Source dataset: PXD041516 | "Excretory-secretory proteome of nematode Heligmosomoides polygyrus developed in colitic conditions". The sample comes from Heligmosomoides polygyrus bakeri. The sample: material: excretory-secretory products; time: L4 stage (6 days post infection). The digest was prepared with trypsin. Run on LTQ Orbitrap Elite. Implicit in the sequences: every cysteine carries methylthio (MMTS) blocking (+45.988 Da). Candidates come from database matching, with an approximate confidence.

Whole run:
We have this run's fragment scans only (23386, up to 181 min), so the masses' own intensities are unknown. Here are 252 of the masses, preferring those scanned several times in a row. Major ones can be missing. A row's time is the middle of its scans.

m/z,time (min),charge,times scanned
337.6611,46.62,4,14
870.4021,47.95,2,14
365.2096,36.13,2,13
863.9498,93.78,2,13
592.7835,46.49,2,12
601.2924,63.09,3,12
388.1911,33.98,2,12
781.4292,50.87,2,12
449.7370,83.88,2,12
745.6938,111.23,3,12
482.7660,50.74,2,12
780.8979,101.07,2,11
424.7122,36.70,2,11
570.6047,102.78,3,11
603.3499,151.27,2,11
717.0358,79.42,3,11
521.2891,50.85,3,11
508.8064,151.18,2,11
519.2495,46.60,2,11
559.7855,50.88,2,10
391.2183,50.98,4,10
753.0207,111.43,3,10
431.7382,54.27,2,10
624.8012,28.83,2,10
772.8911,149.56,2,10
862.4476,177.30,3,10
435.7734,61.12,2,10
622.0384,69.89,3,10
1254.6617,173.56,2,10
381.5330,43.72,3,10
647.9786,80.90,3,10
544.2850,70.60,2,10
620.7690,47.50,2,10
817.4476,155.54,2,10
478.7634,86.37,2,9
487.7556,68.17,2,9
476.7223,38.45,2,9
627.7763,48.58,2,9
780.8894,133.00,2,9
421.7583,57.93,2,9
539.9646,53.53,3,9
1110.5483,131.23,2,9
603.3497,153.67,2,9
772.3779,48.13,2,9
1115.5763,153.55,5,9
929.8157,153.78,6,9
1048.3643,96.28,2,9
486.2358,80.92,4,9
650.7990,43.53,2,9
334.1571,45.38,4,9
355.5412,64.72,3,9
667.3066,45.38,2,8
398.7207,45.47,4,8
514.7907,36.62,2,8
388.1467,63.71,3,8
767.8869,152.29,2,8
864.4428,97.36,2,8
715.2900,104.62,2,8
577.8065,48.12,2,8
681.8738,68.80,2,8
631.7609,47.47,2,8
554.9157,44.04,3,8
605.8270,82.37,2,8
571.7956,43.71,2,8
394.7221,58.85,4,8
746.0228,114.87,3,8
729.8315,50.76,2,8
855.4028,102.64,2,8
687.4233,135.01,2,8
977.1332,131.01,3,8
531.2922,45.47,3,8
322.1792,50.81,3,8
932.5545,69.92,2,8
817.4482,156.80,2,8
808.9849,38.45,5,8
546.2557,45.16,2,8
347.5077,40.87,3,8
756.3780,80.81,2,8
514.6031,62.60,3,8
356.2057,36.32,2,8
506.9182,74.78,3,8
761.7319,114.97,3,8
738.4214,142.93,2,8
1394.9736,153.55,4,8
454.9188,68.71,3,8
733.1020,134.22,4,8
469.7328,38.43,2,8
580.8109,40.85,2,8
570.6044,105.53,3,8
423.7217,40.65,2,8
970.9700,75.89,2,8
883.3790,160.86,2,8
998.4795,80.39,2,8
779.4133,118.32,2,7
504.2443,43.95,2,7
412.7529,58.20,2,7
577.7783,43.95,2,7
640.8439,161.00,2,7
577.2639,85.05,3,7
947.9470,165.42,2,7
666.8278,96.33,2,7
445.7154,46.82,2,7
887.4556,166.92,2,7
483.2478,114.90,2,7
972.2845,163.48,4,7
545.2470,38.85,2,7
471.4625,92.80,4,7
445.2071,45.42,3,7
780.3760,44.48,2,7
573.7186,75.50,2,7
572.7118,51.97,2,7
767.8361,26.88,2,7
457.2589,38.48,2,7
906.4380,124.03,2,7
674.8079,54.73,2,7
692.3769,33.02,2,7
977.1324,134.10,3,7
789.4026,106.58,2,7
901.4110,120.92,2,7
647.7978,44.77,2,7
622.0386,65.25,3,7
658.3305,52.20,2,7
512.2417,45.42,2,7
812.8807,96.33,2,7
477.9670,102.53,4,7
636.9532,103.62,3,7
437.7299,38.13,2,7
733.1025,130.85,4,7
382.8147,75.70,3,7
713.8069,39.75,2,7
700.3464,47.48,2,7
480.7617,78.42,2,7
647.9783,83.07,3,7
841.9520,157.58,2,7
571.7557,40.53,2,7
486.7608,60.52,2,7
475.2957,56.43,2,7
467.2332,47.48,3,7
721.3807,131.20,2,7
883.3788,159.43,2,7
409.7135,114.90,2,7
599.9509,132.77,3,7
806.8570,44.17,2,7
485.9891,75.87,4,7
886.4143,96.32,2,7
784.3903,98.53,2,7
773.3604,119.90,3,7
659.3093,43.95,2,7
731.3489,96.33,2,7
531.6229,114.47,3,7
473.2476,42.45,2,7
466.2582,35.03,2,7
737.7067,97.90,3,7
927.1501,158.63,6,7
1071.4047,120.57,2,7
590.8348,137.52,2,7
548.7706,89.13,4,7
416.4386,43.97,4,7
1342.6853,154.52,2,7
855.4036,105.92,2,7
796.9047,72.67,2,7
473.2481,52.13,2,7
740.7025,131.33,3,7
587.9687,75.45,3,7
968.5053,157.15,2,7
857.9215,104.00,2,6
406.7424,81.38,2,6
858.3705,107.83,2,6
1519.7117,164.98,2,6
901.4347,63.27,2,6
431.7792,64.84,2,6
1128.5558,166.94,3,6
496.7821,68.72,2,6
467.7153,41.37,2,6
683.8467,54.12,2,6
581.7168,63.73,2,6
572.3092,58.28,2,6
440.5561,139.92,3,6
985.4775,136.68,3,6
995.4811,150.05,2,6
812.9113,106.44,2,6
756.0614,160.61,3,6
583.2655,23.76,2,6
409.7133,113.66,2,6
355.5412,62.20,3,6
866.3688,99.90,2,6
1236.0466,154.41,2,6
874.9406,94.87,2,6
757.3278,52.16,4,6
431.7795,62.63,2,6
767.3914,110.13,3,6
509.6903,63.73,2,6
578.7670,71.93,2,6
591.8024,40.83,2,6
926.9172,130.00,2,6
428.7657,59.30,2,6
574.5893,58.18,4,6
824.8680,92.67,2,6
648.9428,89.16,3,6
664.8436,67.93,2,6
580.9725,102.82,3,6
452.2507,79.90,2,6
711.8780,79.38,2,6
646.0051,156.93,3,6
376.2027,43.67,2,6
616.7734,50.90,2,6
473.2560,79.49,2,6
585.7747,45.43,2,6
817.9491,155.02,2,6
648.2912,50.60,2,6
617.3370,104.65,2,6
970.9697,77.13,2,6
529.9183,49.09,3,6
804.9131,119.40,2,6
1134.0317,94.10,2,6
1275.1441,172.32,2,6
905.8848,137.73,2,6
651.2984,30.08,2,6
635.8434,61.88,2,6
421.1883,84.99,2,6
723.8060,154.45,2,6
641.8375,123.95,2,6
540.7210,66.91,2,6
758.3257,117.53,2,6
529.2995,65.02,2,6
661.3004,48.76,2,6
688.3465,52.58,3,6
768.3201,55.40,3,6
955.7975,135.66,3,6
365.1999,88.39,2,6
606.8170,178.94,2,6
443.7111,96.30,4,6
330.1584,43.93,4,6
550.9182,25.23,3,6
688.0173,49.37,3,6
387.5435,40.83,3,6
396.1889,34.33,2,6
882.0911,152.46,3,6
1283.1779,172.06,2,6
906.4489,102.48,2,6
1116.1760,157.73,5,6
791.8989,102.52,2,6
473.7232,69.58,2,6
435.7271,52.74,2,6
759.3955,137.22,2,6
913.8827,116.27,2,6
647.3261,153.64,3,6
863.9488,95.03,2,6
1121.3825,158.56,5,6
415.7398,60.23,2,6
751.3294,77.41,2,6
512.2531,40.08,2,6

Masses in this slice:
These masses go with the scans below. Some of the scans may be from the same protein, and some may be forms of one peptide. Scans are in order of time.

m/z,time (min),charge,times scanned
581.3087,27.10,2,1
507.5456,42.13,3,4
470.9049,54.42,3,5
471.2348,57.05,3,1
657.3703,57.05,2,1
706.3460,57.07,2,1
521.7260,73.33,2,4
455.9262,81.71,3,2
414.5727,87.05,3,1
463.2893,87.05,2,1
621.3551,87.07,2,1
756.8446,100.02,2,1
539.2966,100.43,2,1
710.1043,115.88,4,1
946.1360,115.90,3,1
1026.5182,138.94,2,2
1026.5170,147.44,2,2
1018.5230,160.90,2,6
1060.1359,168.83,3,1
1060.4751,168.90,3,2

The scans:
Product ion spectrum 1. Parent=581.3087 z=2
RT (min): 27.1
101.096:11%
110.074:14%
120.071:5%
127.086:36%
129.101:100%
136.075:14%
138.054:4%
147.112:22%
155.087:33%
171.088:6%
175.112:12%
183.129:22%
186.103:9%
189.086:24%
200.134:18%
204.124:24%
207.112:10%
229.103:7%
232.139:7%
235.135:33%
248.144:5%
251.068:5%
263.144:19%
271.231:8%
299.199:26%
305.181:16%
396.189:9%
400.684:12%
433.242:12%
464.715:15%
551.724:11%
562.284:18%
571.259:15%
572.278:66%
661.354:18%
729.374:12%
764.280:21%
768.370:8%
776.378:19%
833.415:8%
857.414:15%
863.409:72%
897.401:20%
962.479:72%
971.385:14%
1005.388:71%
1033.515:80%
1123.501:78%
Annotation: 129.101 [y1-H2O+]; 147.112 [y1+]; 305.181 [y3+]; 433.242 [y4+]; 562.284 [y5+]; 661.354 [y6+]; 729.374 [b7+]; 776.378 [y7+]; 863.409 [y8+]; 962.479 [y9+]; 1033.515 [y10+]
Sequences that fit:
#1 KAVSDVEQTGK, probability 0.99
From: rRNA adenine N(6)-methyltransferase (HPBE_LOCUS10065, A0A3P7Z0H5)

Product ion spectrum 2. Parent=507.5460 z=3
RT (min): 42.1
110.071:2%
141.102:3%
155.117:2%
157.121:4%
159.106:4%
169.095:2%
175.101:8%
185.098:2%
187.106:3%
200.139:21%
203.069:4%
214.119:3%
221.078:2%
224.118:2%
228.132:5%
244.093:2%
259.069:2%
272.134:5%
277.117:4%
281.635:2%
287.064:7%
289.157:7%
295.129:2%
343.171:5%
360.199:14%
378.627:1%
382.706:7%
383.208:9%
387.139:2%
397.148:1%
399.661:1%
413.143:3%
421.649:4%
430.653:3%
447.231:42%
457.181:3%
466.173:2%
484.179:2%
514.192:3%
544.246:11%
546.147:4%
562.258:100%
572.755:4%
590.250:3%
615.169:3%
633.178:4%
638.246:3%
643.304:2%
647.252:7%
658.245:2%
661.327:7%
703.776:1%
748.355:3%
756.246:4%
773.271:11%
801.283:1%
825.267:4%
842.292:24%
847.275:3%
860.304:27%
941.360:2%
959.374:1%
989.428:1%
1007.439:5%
Annotation: 110.071 [imm. H]; 187.106 [int SV]; 200.139 [a2+]; 224.118 [y4++]; 228.132 [b2+]; 259.069 [int CH-CO]; 272.134 [y2-NH3+]; 281.635 [y5++]; 287.064 [int CH]; 343.171 [y3-NH3+]; 360.199 [y3+]; 378.627 [b7-NH3++]; 387.139 [b7++]; 397.148 [int HGSD]; 421.649 [b8-H2O++]; 430.653 [b8++]; 447.231 [y4+]; 514.192 [b4+]; 544.246 [y5-H2O+]; 562.258 [y5+]; 572.755 [y11++]; 638.246 [y12-H2O++]; 647.252 [y12++]; 658.245 [b6+]; 661.327 [y6+]; 748.355 [y7+]; 756.246 [b7-NH3+]; 773.271 [b7+]; 842.292 [b8-H2O+]; 860.304 [b8+]; 941.360 [b9-H2O+]; 959.374 [b9+]; 989.428 [y10-H2O+]; 1007.439 [y10+]
Sequences that fit:
#1 NICHGSDSVDSANR, probability 0.99
From: Nucleoside diphosphate kinase (HPBE_LOCUS6223, A0A183FHH5)

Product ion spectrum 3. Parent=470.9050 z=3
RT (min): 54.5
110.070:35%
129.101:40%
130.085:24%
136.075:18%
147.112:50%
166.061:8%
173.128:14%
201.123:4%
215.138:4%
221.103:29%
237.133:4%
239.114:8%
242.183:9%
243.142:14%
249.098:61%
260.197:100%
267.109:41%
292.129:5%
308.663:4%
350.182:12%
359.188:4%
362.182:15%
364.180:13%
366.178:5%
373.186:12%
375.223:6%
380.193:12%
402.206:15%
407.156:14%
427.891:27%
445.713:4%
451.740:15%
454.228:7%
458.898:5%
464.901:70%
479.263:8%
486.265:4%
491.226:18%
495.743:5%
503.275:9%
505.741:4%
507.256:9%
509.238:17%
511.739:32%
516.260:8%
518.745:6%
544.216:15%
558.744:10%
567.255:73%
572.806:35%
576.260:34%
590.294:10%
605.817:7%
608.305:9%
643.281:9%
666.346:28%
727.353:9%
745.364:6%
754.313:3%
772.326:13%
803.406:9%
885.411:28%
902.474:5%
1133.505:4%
Annotation: 110.070 [imm. H]; 130.085 [y1-NH3+]; 136.075 [imm. Y]; 147.112 [y1+]; 237.133 [int VH]; 239.114 [a2+]; 243.142 [y4-H2O++]; 249.098 [b2-H2O+]; 260.197 [y2+]; 267.109 [b2+]; 292.129 [int YQ]; 362.182 [b3-H2O+]; 364.180 [b6-H2O++]; 366.178 [int EVH]; 373.186 [b6++]; 375.223 [y3+]; 380.193 [b3+]; 402.206 [y6++]; 407.156 [int YQD]; 427.891 [y10+++]; 445.713 [b7-H2O++]; 451.740 [y7++]; 464.901 [precursor-H2O+++]; 479.263 [int HLEV]; 491.226 [b4-H2O+]; 507.256 [y8-H2O++]; 509.238 [b4+]; 516.260 [y8++]; 518.745 [b8++]; 544.216 [int HYQD]; 567.255 [b9-H2O++]; 572.806 [y9++]; 576.260 [b9++]; 590.294 [b5-H2O+]; 608.305 [b5+]; 666.346 [y5+]; 727.353 [b6-H2O+]; 745.364 [b6+]; 803.406 [y6+]; 902.474 [y7+]; 1133.505 [b9-H2O+]
Sequences that fit:
#1 EHLEVHYQDLK, probability 0.99
From: Nucleoside diphosphate kinase (HPBE_LOCUS6223, A0A183FHH5)

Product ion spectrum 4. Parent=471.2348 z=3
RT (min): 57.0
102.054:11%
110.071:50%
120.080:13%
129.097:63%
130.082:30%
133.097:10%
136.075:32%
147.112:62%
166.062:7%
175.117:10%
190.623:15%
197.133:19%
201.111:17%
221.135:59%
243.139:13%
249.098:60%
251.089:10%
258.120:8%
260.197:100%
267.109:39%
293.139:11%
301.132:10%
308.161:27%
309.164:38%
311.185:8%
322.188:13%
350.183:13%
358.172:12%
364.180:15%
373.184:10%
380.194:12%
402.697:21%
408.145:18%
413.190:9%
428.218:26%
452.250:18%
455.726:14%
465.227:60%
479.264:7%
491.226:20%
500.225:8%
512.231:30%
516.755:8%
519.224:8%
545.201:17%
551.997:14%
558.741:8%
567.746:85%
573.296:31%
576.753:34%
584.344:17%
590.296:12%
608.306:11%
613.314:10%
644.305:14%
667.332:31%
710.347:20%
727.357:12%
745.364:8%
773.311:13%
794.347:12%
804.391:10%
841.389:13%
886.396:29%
Compared with scan 3, the neutral mass is about 0.99 Da heavier. Recurring here: that scan's b2+, b3+, b5+, b6+, b6++, y1+ and y2+. Moved by the same mass, divided by the ion's charge: scan 3's b9++ to 576.753, y5+ to 667.332, y6+ to 804.391, y6++ to 402.697, y8++ to 516.755.
Annotation: 102.054 [a1+]; 110.071 [imm. H]; 136.075 [imm. Y]; 147.112 [y1+]; 249.098 [b2-H2O+]; 260.197 [y2+]; 267.109 [b2+]; 301.132 [int HY]; 364.180 [b6-H2O++]; 373.184 [b6++]; 380.194 [b3+]; 402.697 [y6++]; 428.218 [y10+++]; 465.227 [precursor-H2O+++]; 479.264 [int HLEV]; 491.226 [b4-H2O+]; 516.755 [y8++]; 545.201 [int HYQ[+0.9840]D]; 567.746 [b9-H2O++]; 573.296 [y9++]; 576.753 [b9++]; 590.296 [b5-H2O+]; 608.306 [b5+]; 667.332 [y5+]; 727.357 [b6-H2O+]; 745.364 [b6+]; 804.391 [y6+]
Sequences that fit:
#1 EHLEVHYQ[+0.9840]DLK, probability 0.95
From: Nucleoside diphosphate kinase (HPBE_LOCUS6223, A0A183FHH5)

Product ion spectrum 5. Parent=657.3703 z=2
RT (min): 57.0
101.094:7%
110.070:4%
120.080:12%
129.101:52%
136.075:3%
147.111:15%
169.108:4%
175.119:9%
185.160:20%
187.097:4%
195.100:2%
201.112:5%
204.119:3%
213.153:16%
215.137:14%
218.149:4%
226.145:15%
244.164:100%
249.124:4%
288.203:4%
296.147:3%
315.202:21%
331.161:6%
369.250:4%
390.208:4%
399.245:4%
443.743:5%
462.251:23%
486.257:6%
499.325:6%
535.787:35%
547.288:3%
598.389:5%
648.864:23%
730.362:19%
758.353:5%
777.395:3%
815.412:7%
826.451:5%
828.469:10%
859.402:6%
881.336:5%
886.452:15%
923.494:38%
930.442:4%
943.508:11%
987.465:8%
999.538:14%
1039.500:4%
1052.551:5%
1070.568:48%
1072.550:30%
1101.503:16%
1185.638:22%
Annotation: 129.101 [y1-H2O+]; 147.111 [y1+]; 244.164 [y2+]; 315.202 [y3+]; 486.257 [b4+]; 499.325 [y5+]; 535.787 [b10++]; 598.389 [y6+]; 648.864 [precursor-NH3++]; 815.412 [b7+]; 828.469 [y8+]; 886.452 [b8+]; 943.508 [y9+]; 999.538 [b9+]; 1052.551 [b10-H2O+]; 1070.568 [b10+]; 1072.550 [y10+]; 1185.638 [y11+]
Sequences that fit:
#1 KLEDTEVALAPK, probability 0.99
From: Glycine--tRNA ligase (HPBE_LOCUS12110, A0A183FV26)

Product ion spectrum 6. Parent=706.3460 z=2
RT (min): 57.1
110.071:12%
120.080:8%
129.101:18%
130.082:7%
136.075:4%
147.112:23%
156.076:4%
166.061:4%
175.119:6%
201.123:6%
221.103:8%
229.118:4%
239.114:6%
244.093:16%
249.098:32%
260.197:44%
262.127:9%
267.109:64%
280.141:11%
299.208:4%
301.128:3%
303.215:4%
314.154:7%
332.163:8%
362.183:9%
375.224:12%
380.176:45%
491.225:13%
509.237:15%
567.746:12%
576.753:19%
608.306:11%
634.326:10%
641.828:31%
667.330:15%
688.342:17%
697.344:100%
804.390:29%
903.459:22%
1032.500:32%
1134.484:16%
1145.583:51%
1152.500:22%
The same neutral mass as scan 4, at another charge and at about the same time. Recurring here: scan 4's b2+, b5+, b9++, y1+, y2+, y5+ and y6+.
Annotation: 110.071 [imm. H]; 129.101 [y1-H2O+]; 136.075 [imm. Y]; 147.112 [y1+]; 201.123 [int EV-CO]; 229.118 [int EV]; 239.114 [a2+]; 249.098 [b2-H2O+]; 260.197 [y2+]; 267.109 [b2+]; 301.128 [int HY]; 362.183 [b3-H2O+]; 375.224 [y3+]; 491.225 [b4-H2O+]; 509.237 [b4+]; 567.746 [b9-H2O++]; 576.753 [b9++]; 608.306 [b5+]; 641.828 [y10++]; 667.330 [y5+]; 697.344 [precursor-H2O++]; 804.390 [y6+]; 903.459 [y7+]; 1032.500 [y8+]; 1134.484 [b9-H2O+]; 1145.583 [y9+]; 1152.500 [b9+]
Sequences that fit:
#1 EHLEVHYQ[+0.9840]DLK, probability 0.98
From: Nucleoside diphosphate kinase (HPBE_LOCUS6223, A0A183FHH5)

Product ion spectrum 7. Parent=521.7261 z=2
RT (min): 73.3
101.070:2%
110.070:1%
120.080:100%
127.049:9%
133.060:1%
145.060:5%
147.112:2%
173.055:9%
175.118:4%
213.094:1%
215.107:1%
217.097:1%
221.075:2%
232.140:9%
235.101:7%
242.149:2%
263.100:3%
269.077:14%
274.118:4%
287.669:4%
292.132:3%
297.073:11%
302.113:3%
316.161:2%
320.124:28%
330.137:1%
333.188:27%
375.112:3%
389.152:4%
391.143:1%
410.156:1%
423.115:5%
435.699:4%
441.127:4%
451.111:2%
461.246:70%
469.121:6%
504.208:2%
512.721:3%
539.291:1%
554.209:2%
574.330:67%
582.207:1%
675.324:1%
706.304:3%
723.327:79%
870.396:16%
Annotation: 101.070 [imm. Q]; 120.080 [imm. F]; 145.060 [a2+]; 173.055 [b2+]; 175.118 [y1+]; 232.140 [y2+]; 242.149 [int IQ]; 263.100 [int DF]; 269.077 [int FC-CO]; 287.669 [y5++]; 292.132 [a3+]; 297.073 [int FC]; 302.113 [b3-H2O+]; 316.161 [y3-NH3+]; 320.124 [b3+]; 333.188 [y3+]; 391.143 [int CIQ]; 410.156 [int FCI]; 435.699 [y7++]; 441.127 [a4+]; 451.111 [b4-H2O+]; 461.246 [y4+]; 469.121 [b4+]; 512.721 [precursor-H2O++]; 554.209 [a5+]; 574.330 [y5+]; 582.207 [b5+]; 706.304 [y6-NH3+]; 723.327 [y6+]; 870.396 [y7+]
Sequences that fit:
#1 GDFCIQTGR, probability 0.99
From: Nucleoside diphosphate kinase (HPBE_LOCUS6223, A0A183FHH5)

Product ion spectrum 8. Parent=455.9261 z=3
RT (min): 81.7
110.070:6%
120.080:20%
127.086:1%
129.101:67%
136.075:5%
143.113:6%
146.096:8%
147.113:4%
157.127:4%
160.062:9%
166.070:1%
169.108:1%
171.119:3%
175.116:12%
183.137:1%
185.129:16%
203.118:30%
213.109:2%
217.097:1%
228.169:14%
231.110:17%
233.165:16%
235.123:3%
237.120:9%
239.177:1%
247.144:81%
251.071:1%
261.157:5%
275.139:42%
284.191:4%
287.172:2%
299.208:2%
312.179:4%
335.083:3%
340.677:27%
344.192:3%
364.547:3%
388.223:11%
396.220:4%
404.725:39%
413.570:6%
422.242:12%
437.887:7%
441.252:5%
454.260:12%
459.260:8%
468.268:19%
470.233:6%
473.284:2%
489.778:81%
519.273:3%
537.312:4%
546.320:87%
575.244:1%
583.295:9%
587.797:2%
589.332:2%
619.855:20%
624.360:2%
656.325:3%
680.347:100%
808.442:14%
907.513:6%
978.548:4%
Annotation: 110.070 [imm. H]; 120.080 [imm. F]; 185.129 [int IA]; 228.169 [int VK]; 233.165 [int FI-CO]; 247.144 [a2+]; 261.157 [int FI]; 275.139 [b2+]; 299.208 [int AVK]; 312.179 [y2+]; 340.677 [y6++]; 364.547 [y10+++]; 388.223 [b3+]; 404.725 [y7++]; 413.570 [y11+++]; 441.252 [b4-H2O+]; 454.260 [y8++]; 459.260 [b4+]; 468.268 [y4+]; 489.778 [y9++]; 537.312 [y10-H2O++]; 546.320 [y10++]; 583.295 [y5+]; 619.855 [y11++]; 680.347 [y6+]; 808.442 [y7+]; 907.513 [y8+]; 978.548 [y9+]
Sequences that fit:
#1 [+26.0157]-TFIAVKPDGVHR, probability 0.55
From: Nucleoside diphosphate kinase (HPBE_LOCUS6223, A0A183FHH5), if the peptide is right

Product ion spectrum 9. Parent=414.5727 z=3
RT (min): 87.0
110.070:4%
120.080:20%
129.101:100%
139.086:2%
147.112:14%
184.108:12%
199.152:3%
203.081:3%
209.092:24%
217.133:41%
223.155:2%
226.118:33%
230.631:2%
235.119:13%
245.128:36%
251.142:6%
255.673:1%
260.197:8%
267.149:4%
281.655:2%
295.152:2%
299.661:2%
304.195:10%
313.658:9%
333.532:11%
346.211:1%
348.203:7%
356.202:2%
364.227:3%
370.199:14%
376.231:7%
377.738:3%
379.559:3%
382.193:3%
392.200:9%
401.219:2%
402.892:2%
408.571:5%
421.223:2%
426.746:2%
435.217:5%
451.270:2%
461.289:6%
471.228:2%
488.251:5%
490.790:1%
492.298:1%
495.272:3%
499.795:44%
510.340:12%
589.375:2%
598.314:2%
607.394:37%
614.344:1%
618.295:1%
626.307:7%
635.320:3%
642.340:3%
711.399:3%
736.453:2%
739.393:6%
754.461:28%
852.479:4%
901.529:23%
Annotation: 110.070 [imm. H]; 120.080 [imm. F]; 129.101 [y1-H2O+]; 147.112 [y1+]; 217.133 [int PF-CO]; 226.118 [b2-H2O+]; 235.119 [int PH]; 245.128 [int PF]; 255.673 [y4++]; 260.197 [y2+]; 333.532 [y8+++]; 348.203 [int PHL]; 376.231 [y9+++]; 377.738 [y6++]; 392.200 [int PFF]; 408.571 [precursor-H2O+++]; 435.217 [b7++]; 451.270 [y7++]; 461.289 [int PHLI]; 471.228 [b4-NH3+]; 488.251 [b4+]; 495.272 [int FPHL]; 499.795 [y8++]; 510.340 [y4+]; 607.394 [y5+]; 618.295 [b5-NH3+]; 626.307 [int PFFPH]; 635.320 [b5+]; 739.393 [int PFFPHL]; 754.461 [y6+]; 901.529 [y7+]
Sequences that fit:
#1 DKPFFPHLIK, probability 0.99
From: Nucleoside diphosphate kinase (HPBE_LOCUS6223, A0A183FHH5)

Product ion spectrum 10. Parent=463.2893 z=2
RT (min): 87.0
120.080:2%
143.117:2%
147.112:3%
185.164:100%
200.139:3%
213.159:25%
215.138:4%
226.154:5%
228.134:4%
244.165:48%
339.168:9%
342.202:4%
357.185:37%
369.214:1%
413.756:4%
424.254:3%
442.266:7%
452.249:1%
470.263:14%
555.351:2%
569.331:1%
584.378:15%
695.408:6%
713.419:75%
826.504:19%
Annotation: 147.112 [y1+]; 185.164 [a2+]; 200.139 [int LN-CO]; 213.159 [b2+]; 226.154 [y2-H2O+]; 228.134 [int LN]; 244.165 [y2+]; 342.202 [b3+]; 413.756 [y7++]; 470.263 [int IELN]; 569.331 [b5+]; 584.378 [y5+]; 695.408 [y6-H2O+]; 713.419 [y6+]; 826.504 [y7+]
Sequences that fit:
#1 VIELNIPK, probability 0.99
From: CS domain-containing protein (HPBE_LOCUS15255, A0A183G1Y3)

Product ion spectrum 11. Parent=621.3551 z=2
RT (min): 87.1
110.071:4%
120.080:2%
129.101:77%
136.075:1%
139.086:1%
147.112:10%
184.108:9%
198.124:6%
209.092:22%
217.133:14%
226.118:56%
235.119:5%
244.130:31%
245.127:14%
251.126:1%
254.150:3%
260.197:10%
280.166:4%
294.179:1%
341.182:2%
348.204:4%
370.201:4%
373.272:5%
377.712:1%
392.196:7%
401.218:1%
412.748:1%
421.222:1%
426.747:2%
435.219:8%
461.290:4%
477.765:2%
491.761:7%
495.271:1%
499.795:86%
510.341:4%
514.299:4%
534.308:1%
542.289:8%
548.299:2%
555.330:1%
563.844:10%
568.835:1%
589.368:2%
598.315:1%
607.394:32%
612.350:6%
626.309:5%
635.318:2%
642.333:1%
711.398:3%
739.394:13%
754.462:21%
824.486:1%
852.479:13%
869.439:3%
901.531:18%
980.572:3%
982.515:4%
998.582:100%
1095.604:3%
The same neutral mass as scan 9, in a different charge state and at about the same time. Recurring here: that scan's b7++, y1+, y2+, y4+, y5+, y6+, y7+ and y8++.
Annotation: 110.071 [imm. H]; 120.080 [imm. F]; 129.101 [y1-H2O+]; 147.112 [y1+]; 217.133 [int PF-CO]; 226.118 [b2-H2O+]; 235.119 [int PH]; 244.130 [b2+]; 245.127 [int PF]; 260.197 [y2+]; 341.182 [b3+]; 348.204 [int PHL]; 392.196 [int PFF]; 435.219 [b7++]; 461.290 [int PHLI]; 491.761 [b8++]; 495.271 [int FPHL]; 499.795 [y8++]; 510.341 [y4+]; 548.299 [b9++]; 555.330 [y9-NH3++]; 563.844 [y9++]; 607.394 [y5+]; 612.350 [precursor-H2O++]; 626.309 [int PFFPH]; 635.318 [b5+]; 739.394 [int PFFPHL]; 754.462 [y6+]; 869.439 [b7+]; 901.531 [y7+]; 982.515 [b8+]; 998.582 [y8+]; 1095.604 [b9+]
Sequences that fit:
#1 DKPFFPHLIK, probability 0.99
From: Nucleoside diphosphate kinase (HPBE_LOCUS6223, A0A183FHH5)

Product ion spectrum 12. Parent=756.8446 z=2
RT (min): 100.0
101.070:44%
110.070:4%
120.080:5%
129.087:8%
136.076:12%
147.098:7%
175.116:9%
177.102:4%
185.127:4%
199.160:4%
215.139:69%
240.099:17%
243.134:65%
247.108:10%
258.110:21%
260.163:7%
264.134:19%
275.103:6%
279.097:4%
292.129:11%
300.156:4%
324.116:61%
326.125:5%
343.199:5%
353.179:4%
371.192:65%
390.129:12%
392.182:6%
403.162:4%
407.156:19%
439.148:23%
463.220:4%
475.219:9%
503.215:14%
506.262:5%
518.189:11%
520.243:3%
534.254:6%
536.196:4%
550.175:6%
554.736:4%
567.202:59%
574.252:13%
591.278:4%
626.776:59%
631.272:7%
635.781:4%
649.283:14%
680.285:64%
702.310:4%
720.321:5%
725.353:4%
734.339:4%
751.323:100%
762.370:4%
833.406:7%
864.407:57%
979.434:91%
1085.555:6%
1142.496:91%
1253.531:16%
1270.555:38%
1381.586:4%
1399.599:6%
Annotation: 101.070 [imm. Q]; 136.076 [imm. Y]; 185.127 [int LA]; 215.139 [a2+]; 240.099 [int EQ-H2O]; 243.134 [b2+]; 258.110 [int EQ]; 264.134 [int QY-CO]; 279.097 [int YD]; 292.129 [int QY]; 300.156 [int DLA]; 324.116 [y2+]; 343.199 [a3+]; 353.179 [b3-H2O+]; 371.192 [b3+]; 392.182 [int YDL]; 407.156 [int QYD]; 463.220 [int YDLA]; 506.262 [a4+]; 520.243 [int QYDL]; 534.254 [b4+]; 536.196 [int EQYD]; 550.175 [y4-NH3+]; 567.202 [y4+]; 626.776 [y10-H2O++]; 631.272 [b5-H2O+]; 635.781 [y10++]; 649.283 [b5+]; 680.285 [y5+]; 751.323 [y6+]; 762.370 [b6+]; 833.406 [b7+]; 864.407 [y7+]; 979.434 [y8+]; 1142.496 [y9+]; 1253.531 [y10-NH3+]; 1270.555 [y10+]; 1381.586 [y11-H2O+]; 1399.599 [y11+]
Sequences that fit:
#1 LEQYDLAIQDCR, probability 0.99
From: SGTA_dimer domain-containing protein (HPBE_LOCUS17593, A0A3P8EAQ4)

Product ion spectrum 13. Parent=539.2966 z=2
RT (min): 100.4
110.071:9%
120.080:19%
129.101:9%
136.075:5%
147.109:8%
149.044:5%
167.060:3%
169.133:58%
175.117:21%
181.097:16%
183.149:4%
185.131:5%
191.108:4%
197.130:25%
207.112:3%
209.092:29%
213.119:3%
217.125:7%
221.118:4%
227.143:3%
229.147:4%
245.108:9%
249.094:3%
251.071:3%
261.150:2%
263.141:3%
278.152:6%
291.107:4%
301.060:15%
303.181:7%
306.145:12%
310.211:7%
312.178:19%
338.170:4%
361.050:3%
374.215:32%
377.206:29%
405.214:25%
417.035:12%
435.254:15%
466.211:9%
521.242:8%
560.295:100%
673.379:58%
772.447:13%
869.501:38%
Annotation: 169.133 [int PV-CO]; 175.117 [y1+]; 181.097 [a2+]; 197.130 [int PV]; 209.092 [b2+]; 278.152 [a3+]; 303.181 [y2+]; 306.145 [b3+]; 310.211 [int PVI]; 374.215 [y3+]; 405.214 [b4+]; 435.254 [y7++]; 560.295 [y4+]; 673.379 [y5+]; 772.447 [y6+]; 869.501 [y7+]
Sequences that fit:
#1 [-17.0265]-QPPVIWAQR, probability 0.99
From: CS domain-containing protein (HPBE_LOCUS15255, A0A183G1Y3)

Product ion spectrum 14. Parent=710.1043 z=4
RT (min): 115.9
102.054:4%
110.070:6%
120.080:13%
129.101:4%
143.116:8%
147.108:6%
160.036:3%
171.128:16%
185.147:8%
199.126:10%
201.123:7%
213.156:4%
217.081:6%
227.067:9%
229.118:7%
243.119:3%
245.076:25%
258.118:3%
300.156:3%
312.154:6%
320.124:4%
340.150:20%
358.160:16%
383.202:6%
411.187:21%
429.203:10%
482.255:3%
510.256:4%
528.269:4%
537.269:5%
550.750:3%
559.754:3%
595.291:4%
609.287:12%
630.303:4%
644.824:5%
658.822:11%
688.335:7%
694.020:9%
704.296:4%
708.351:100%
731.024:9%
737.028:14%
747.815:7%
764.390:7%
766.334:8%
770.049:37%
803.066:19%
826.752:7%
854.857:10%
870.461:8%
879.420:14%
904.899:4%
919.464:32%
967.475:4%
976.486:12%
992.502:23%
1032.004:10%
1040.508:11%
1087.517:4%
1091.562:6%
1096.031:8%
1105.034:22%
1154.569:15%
Annotation: 102.054 [a1+]; 110.070 [imm. H]; 120.080 [imm. F]; 129.101 [y1-H2O+]; 201.123 [int DL-CO]; 217.081 [a2+]; 227.067 [b2-H2O+]; 229.118 [int DL]; 245.076 [b2+]; 300.156 [int DLA]; 340.150 [b3-H2O+]; 358.160 [b3+]; 411.187 [b4-H2O+]; 510.256 [b5-H2O+]; 528.269 [b5+]; 537.269 [y4+]; 737.028 [y18+++]; 766.334 [y6+]; 770.049 [y19+++]; 803.066 [y20+++]; 826.752 [y21+++]; 879.420 [y7+]; 919.464 [y15++]; 967.475 [y16-H2O++]; 976.486 [y16++]; 992.502 [y8+]; 1032.004 [y17-NH3++]; 1040.508 [y17++]; 1091.562 [y9+]; 1096.031 [y18-H2O++]; 1105.034 [y18++]; 1154.569 [y19++]
Sequences that fit:
#1 EDLAVVEQNPHLFDHVIINDNFEK with an M+2 precursor, probability 0.99
From: rRNA adenine N(6)-methyltransferase (HPBE_LOCUS10065, A0A3P7Z0H5)

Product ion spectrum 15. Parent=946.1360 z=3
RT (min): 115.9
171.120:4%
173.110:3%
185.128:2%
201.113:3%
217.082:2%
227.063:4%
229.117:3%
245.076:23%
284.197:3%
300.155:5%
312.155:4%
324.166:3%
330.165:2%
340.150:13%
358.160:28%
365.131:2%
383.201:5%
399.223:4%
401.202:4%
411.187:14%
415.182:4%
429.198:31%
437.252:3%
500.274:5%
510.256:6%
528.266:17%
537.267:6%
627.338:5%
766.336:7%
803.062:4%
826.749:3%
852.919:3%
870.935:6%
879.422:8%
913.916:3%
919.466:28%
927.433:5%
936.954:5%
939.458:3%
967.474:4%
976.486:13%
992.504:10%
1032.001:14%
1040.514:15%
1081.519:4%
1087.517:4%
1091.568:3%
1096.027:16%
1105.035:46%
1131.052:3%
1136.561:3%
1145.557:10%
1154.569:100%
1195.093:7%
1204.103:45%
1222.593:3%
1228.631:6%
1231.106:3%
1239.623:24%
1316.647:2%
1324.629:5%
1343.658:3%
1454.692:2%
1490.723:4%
Annotation: 185.128 [int LA]; 217.082 [a2+]; 227.063 [b2-H2O+]; 229.117 [int DL]; 245.076 [b2+]; 284.197 [int LAV]; 300.155 [int DLA]; 330.165 [a3+]; 340.150 [b3-H2O+]; 358.160 [b3+]; 399.223 [int DLAV]; 401.202 [a4+]; 411.187 [b4-H2O+]; 429.198 [b4+]; 500.274 [a5+]; 510.256 [b5-H2O+]; 528.266 [b5+]; 537.267 [y4+]; 627.338 [b6+]; 766.336 [y6+]; 826.749 [y21+++]; 870.935 [y14++]; 879.422 [y7+]; 919.466 [y15++]; 967.474 [y16-H2O++]; 976.486 [y16++]; 992.504 [y8+]; 1032.001 [y17-NH3++]; 1040.514 [y17++]; 1091.568 [y9+]; 1096.027 [y18-H2O++]; 1105.035 [y18++]; 1145.557 [y19-H2O++]; 1154.569 [y19++]; 1195.093 [y20-H2O++]; 1204.103 [y20++]; 1228.631 [y10+]; 1231.106 [y21-NH3++]; 1239.623 [y21++]; 1343.658 [y11+]; 1490.723 [y12+]
Sequences that fit:
#1 EDLAVVEQNPHLFDHVIINDNFEK with an M+1 precursor, probability 0.99
From: rRNA adenine N(6)-methyltransferase (HPBE_LOCUS10065, A0A3P7Z0H5)

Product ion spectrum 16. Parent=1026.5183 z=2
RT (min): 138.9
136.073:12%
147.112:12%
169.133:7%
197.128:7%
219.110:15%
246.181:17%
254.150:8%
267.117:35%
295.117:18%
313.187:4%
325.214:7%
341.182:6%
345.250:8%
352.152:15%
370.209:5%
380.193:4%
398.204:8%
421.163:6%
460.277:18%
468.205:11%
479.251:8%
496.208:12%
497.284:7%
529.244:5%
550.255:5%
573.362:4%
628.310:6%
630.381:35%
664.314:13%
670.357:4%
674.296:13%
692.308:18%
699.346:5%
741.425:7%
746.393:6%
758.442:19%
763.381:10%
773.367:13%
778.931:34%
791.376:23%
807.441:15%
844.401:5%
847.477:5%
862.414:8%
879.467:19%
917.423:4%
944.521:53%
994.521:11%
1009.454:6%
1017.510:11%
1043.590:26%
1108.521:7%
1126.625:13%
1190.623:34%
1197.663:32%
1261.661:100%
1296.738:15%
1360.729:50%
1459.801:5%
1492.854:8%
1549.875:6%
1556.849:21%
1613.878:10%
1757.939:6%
Annotation: 147.112 [y1+]; 169.133 [int PV-CO]; 197.128 [int PV]; 246.181 [y2+]; 254.150 [int GPV]; 267.117 [a2+]; 341.182 [int SGPV]; 345.250 [y3+]; 460.277 [y4+]; 573.362 [y5+]; 630.381 [y6+]; 664.314 [a7+]; 674.296 [b7-H2O+]; 692.308 [b7+]; 758.442 [y7+]; 763.381 [a8+]; 773.367 [b8-H2O+]; 778.931 [y14++]; 791.376 [b8+]; 807.441 [y15++]; 844.401 [b9-H2O+]; 862.414 [b9+]; 879.467 [y17++]; 944.521 [y8+]; 994.521 [precursor-CH4SO++]; 1009.454 [b10+]; 1017.510 [precursor-H2O++]; 1043.590 [y9+]; 1108.521 [b11+]; 1126.625 [y10-CH4SO+]; 1190.623 [y10+]; 1197.663 [y11-CH4SO+]; 1261.661 [y11+]; 1296.738 [y12-CH4SO+]; 1360.729 [y12+]; 1459.801 [y13+]; 1492.854 [y14-CH4SO+]; 1549.875 [y15-CH4SO+]; 1556.849 [y14+]; 1613.878 [y15+]; 1757.939 [y17+]
Sequences that fit:
#1 YMGSGPVVAM[+15.9949]VWQGLDVVK, probability 0.99
From: Nucleoside diphosphate kinase (HPBE_LOCUS6223, A0A183FHH5)

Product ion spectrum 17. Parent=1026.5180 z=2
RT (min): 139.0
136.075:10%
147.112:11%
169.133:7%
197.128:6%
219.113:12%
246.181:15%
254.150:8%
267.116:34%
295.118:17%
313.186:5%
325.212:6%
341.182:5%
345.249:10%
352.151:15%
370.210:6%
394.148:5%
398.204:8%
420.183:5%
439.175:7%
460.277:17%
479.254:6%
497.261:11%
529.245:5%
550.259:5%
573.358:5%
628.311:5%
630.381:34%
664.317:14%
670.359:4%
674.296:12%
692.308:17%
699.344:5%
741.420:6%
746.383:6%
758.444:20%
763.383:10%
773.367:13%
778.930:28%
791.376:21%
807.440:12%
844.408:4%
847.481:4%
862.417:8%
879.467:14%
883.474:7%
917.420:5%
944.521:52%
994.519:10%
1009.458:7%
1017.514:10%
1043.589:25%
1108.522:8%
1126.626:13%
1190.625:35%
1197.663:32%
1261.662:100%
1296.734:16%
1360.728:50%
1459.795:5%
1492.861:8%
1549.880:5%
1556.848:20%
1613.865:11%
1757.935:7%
Same precursor as scan 16 and at about the same time. The peaks in common include that scan's y12+, y13+, y14+, y14++, y15+, y15++, y17+ and y17++.
Annotation: 136.075 [imm. Y]; 147.112 [y1+]; 169.133 [int PV-CO]; 197.128 [int PV]; 246.181 [y2+]; 254.150 [int GPV]; 267.116 [a2+]; 341.182 [int SGPV]; 345.249 [y3+]; 460.277 [y4+]; 573.358 [y5+]; 630.381 [y6+]; 664.317 [a7+]; 674.296 [b7-H2O+]; 692.308 [b7+]; 741.420 [y7-NH3+]; 758.444 [y7+]; 763.383 [a8+]; 773.367 [b8-H2O+]; 778.930 [y14++]; 791.376 [b8+]; 807.440 [y15++]; 844.408 [b9-H2O+]; 862.417 [b9+]; 879.467 [y17++]; 944.521 [y8+]; 994.519 [precursor-CH4SO++]; 1009.458 [b10+]; 1017.514 [precursor-H2O++]; 1043.589 [y9+]; 1108.522 [b11+]; 1126.626 [y10-CH4SO+]; 1190.625 [y10+]; 1197.663 [y11-CH4SO+]; 1261.662 [y11+]; 1296.734 [y12-CH4SO+]; 1360.728 [y12+]; 1459.795 [y13+]; 1492.861 [y14-CH4SO+]; 1549.880 [y15-CH4SO+]; 1556.848 [y14+]; 1613.865 [y15+]; 1757.935 [y17+]
Sequences that fit:
#1 YMGSGPVVAM[+15.9949]VWQGLDVVK, probability 0.99
From: Nucleoside diphosphate kinase (HPBE_LOCUS6223, A0A183FHH5)

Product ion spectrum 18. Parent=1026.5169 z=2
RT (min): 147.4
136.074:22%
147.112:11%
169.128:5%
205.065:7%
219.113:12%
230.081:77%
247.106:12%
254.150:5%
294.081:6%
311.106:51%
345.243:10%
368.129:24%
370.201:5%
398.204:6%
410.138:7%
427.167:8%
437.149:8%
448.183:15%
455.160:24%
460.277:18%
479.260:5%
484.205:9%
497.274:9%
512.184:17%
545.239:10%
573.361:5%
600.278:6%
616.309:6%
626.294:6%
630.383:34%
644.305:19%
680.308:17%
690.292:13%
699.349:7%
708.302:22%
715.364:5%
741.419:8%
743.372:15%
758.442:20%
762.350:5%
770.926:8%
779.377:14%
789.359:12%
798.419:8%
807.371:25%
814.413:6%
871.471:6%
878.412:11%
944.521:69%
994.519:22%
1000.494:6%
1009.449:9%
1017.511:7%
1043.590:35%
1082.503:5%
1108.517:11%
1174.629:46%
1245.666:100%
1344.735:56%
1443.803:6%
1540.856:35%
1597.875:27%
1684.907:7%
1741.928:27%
Same precursor as scan 17, but 8 min later. A modification may sit on another residue here, which would move the fragments between the two sites. Recurring here: scan 17's b11+, y1+, y4+, y5+, y6+, y7+, y8+ and y9+.
Annotation: 136.074 [imm. Y]; 147.112 [y1+]; 205.065 [int M[+15.9949]G]; 247.106 [b2-CH4SO+]; 254.150 [int GPV]; 311.106 [b2+]; 368.129 [b3+]; 427.167 [a4+]; 437.149 [b4-H2O+]; 448.183 [b5-CH4SO+]; 455.160 [b4+]; 460.277 [y4+]; 512.184 [b5+]; 545.239 [b6-CH4SO+]; 573.361 [y5+]; 630.383 [y6+]; 644.305 [b7-CH4SO+]; 680.308 [a7+]; 690.292 [b7-H2O+]; 708.302 [b7+]; 741.419 [y7-NH3+]; 743.372 [b8-CH4SO+]; 758.442 [y7+]; 770.926 [y14++]; 779.377 [a8+]; 789.359 [b8-H2O+]; 807.371 [b8+]; 814.413 [b9-CH4SO+]; 871.471 [y17++]; 878.412 [b9+]; 944.521 [y8+]; 994.519 [precursor-CH4SO++]; 1009.449 [b10+]; 1017.511 [precursor-H2O++]; 1043.590 [y9+]; 1108.517 [b11+]; 1174.629 [y10+]; 1245.666 [y11+]; 1344.735 [y12+]; 1443.803 [y13+]; 1540.856 [y14+]; 1597.875 [y15+]; 1684.907 [y16+]; 1741.928 [y17+]
Sequences that fit:
#1 YM[+15.9949]GSGPVVAMVWQGLDVVK, probability 0.99
From: Nucleoside diphosphate kinase (HPBE_LOCUS6223, A0A183FHH5)

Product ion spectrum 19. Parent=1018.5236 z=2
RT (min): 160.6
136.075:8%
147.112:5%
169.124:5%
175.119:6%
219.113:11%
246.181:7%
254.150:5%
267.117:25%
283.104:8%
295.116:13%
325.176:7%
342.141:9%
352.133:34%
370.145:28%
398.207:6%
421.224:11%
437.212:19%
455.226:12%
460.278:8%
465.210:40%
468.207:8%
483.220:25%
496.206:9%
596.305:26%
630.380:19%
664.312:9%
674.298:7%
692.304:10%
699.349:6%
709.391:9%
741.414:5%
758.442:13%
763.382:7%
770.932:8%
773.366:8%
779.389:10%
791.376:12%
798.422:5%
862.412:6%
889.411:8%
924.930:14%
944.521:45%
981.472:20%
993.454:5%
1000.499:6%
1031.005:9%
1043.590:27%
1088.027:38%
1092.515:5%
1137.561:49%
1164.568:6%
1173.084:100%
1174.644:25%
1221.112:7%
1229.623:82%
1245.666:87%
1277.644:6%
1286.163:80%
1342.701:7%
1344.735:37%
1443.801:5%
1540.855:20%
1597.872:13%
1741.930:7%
Relative to scan 18, the neutral mass is about 15.99 Da lighter. The peaks in common include that scan's y9+, y11+, y12+, y13+, y14+, y14++, y15+ and y17+. Shifted by that mass: that scan's b3+ to 352.133, b7+ to 692.304, b8+ to 791.376, b9+ to 862.412, b10+ to 993.454.
Annotation: 136.075 [imm. Y]; 147.112 [y1+]; 246.181 [y2+]; 254.150 [int GPV]; 267.117 [a2+]; 352.133 [b3+]; 460.278 [y4+]; 630.380 [y6+]; 664.312 [a7+]; 674.298 [b7-H2O+]; 692.304 [b7+]; 741.414 [y7-NH3+]; 758.442 [y7+]; 763.382 [a8+]; 770.932 [y14++]; 773.366 [b8-H2O+]; 791.376 [b8+]; 862.412 [b9+]; 944.521 [y8+]; 993.454 [b10+]; 1043.590 [y9+]; 1092.515 [b11+]; 1245.666 [y11+]; 1344.735 [y12+]; 1443.801 [y13+]; 1540.855 [y14+]; 1597.872 [y15+]; 1741.930 [y17+]
Sequences that fit:
#1 YMGSGPVVAMVWQGLDVVK, probability 0.99
From: Nucleoside diphosphate kinase (HPBE_LOCUS6223, A0A183FHH5)

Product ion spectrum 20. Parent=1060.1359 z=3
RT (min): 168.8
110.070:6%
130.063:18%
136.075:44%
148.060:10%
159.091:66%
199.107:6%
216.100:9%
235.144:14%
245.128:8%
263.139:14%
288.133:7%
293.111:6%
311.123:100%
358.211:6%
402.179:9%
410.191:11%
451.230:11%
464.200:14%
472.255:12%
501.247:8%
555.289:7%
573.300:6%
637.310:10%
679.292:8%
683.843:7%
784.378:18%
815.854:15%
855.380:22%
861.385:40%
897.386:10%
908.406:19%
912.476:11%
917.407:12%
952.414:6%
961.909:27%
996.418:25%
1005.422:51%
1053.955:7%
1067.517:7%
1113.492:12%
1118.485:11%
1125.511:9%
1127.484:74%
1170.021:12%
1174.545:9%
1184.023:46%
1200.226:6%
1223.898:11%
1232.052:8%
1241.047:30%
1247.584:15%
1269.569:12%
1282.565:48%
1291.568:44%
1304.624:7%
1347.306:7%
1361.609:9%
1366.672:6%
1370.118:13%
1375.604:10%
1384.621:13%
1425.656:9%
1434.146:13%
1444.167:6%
Annotation: 110.070 [imm. H]; 136.075 [imm. Y]; 148.060 [y1+]; 159.091 [imm. W]; 235.144 [int VY-CO]; 245.128 [int PF]; 263.139 [int VY]; 288.133 [int TW]; 293.111 [y2-H2O+]; 311.123 [y2+]; 358.211 [int PFI]; 402.179 [int NTW]; 410.191 [y3+]; 451.230 [b4+]; 472.255 [int PFIN]; 501.247 [int NTWV]; 573.300 [int PFINT]; 637.310 [b5+]; 683.843 [b11++]; 784.378 [b6+]; 815.854 [b13++]; 897.386 [b14++]; 912.476 [b7+]; 961.909 [b15++]; 996.418 [b16-H2O++]; 1005.422 [b16++]; 1053.955 [b17++]; 1118.485 [b18-H2O++]; 1127.484 [b18++]; 1184.023 [b19++]; 1232.052 [b20-H2O++]; 1241.047 [b20++]; 1282.565 [b21-H2O++]; 1291.568 [b21++]; 1366.672 [b11+]; 1375.604 [b22-H2O++]; 1434.146 [b23++]
Sequences that fit:
#1 EIAHWFKPDEICDYESPFINTWVYE with an M+1 precursor, probability 0.99
From: Nucleoside diphosphate kinase (HPBE_LOCUS6223, A0A183FHH5)

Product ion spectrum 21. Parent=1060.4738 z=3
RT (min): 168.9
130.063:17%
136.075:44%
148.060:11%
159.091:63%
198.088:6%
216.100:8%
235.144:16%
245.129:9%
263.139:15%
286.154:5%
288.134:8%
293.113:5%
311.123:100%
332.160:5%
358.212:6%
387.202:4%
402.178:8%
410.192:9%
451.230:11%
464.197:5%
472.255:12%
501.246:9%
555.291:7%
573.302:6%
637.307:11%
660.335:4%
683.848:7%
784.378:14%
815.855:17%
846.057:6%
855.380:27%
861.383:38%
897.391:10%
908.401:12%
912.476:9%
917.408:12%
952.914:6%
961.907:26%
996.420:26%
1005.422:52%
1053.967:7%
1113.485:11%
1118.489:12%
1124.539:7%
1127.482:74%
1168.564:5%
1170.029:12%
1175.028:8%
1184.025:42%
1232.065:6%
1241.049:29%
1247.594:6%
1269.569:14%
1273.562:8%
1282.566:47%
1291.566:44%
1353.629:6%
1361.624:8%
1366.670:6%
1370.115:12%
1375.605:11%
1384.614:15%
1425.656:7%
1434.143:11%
Annotation: 136.075 [imm. Y]; 148.060 [y1+]; 159.091 [imm. W]; 198.088 [int NT-H2O]; 216.100 [int NT]; 235.144 [int VY-CO]; 245.129 [int PF]; 263.139 [int VY]; 286.154 [int WV]; 288.134 [int TW]; 293.113 [y2-H2O+]; 311.123 [y2+]; 332.160 [int SPF]; 358.212 [int PFI]; 387.202 [int TWV]; 402.178 [int NTW]; 410.192 [y3+]; 451.230 [b4+]; 472.255 [int PFIN]; 501.246 [int NTWV]; 573.302 [int PFINT]; 637.307 [b5+]; 683.848 [b11++]; 784.378 [b6+]; 815.855 [b13++]; 897.391 [b14++]; 912.476 [b7+]; 961.907 [b15++]; 996.420 [b16-H2O++]; 1005.422 [b16++]; 1118.489 [b18-H2O++]; 1124.539 [b9+]; 1127.482 [b18++]; 1168.564 [y9+]; 1175.028 [b19-H2O++]; 1184.025 [b19++]; 1241.049 [b20++]; 1282.566 [b21-H2O++]; 1291.566 [b21++]; 1366.670 [b11+]; 1375.605 [b22-H2O++]; 1384.614 [b22++]; 1434.143 [b23++]
Sequences that fit:
#1 EIAHWFKPDEICDYESPFINTWVYE with an M+2 precursor, probability 0.99
From: Nucleoside diphosphate kinase (HPBE_LOCUS6223, A0A183FHH5)

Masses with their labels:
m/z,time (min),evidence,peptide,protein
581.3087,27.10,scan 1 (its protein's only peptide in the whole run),KAVSDVEQTGK,rRNA adenine N(6)-methyltransferase (A0A3P7Z0H5) (rests on one peptide)
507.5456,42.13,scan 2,NICHGSDSVDSANR,Nucleoside diphosphate kinase (A0A183FHH5)
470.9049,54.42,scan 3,EHLEVHYQDLK,Nucleoside diphosphate kinase (A0A183FHH5)
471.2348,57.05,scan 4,EHLEVHYQ[+0.9840]DLK,Nucleoside diphosphate kinase (A0A183FHH5)
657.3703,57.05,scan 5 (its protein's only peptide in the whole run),KLEDTEVALAPK,Glycine--tRNA ligase (A0A183FV26) (rests on one peptide)
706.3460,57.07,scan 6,EHLEVHYQ[+0.9840]DLK,Nucleoside diphosphate kinase (A0A183FHH5)
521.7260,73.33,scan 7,GDFCIQTGR,Nucleoside diphosphate kinase (A0A183FHH5)
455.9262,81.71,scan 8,[+26.0157]-TFIAVKPDGVHR (uncertain),"Nucleoside diphosphate kinase (A0A183FHH5), if the peptide is right"
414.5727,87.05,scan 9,DKPFFPHLIK,Nucleoside diphosphate kinase (A0A183FHH5)
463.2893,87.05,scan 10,VIELNIPK,CS domain-containing protein (A0A183G1Y3)
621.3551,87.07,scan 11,DKPFFPHLIK,Nucleoside diphosphate kinase (A0A183FHH5)
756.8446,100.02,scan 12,LEQYDLAIQDCR,SGTA_dimer domain-containing protein (A0A3P8EAQ4)
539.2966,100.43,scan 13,[-17.0265]-QPPVIWAQR,CS domain-containing protein (A0A183G1Y3)
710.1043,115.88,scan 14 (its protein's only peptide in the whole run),EDLAVVEQNPHLFDHVIINDNFEK with an M+2 precursor,rRNA adenine N(6)-methyltransferase (A0A3P7Z0H5) (rests on one peptide)
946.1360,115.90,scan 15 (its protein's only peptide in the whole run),EDLAVVEQNPHLFDHVIINDNFEK with an M+1 precursor,rRNA adenine N(6)-methyltransferase (A0A3P7Z0H5) (rests on one peptide)
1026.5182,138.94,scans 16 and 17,YMGSGPVVAM[+15.9949]VWQGLDVVK,Nucleoside diphosphate kinase (A0A183FHH5)
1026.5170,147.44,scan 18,YM[+15.9949]GSGPVVAMVWQGLDVVK,Nucleoside diphosphate kinase (A0A183FHH5)
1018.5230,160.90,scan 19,YMGSGPVVAMVWQGLDVVK,Nucleoside diphosphate kinase (A0A183FHH5)
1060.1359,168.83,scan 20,EIAHWFKPDEICDYESPFINTWVYE with an M+1 precursor,Nucleoside diphosphate kinase (A0A183FHH5)
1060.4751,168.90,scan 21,EIAHWFKPDEICDYESPFINTWVYE with an M+2 precursor,Nucleoside diphosphate kinase (A0A183FHH5)

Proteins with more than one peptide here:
- Scans 1, 14 and 15: 2 peptides of rRNA adenine N(6)-methyltransferase (HPBE_LOCUS10065, A0A3P7Z0H5). These scans cover residues 101-111 and 169-192 of its 559 residues.
- Scans 2, 3, 4, 6, 7, 9, 11, 16, 17, 18, 19, 20 and 21: 6 peptides of Nucleoside diphosphate kinase (HPBE_LOCUS6223, A0A183FHH5). These scans cover residues 75-114 and 135-182 of its 182 residues. Scan 8 may belong here too.
- Scans 10 and 13: 2 peptides of CS domain-containing protein (HPBE_LOCUS15255, A0A183G1Y3). These scans cover residues 5-13 and 73-80 of its 168 residues.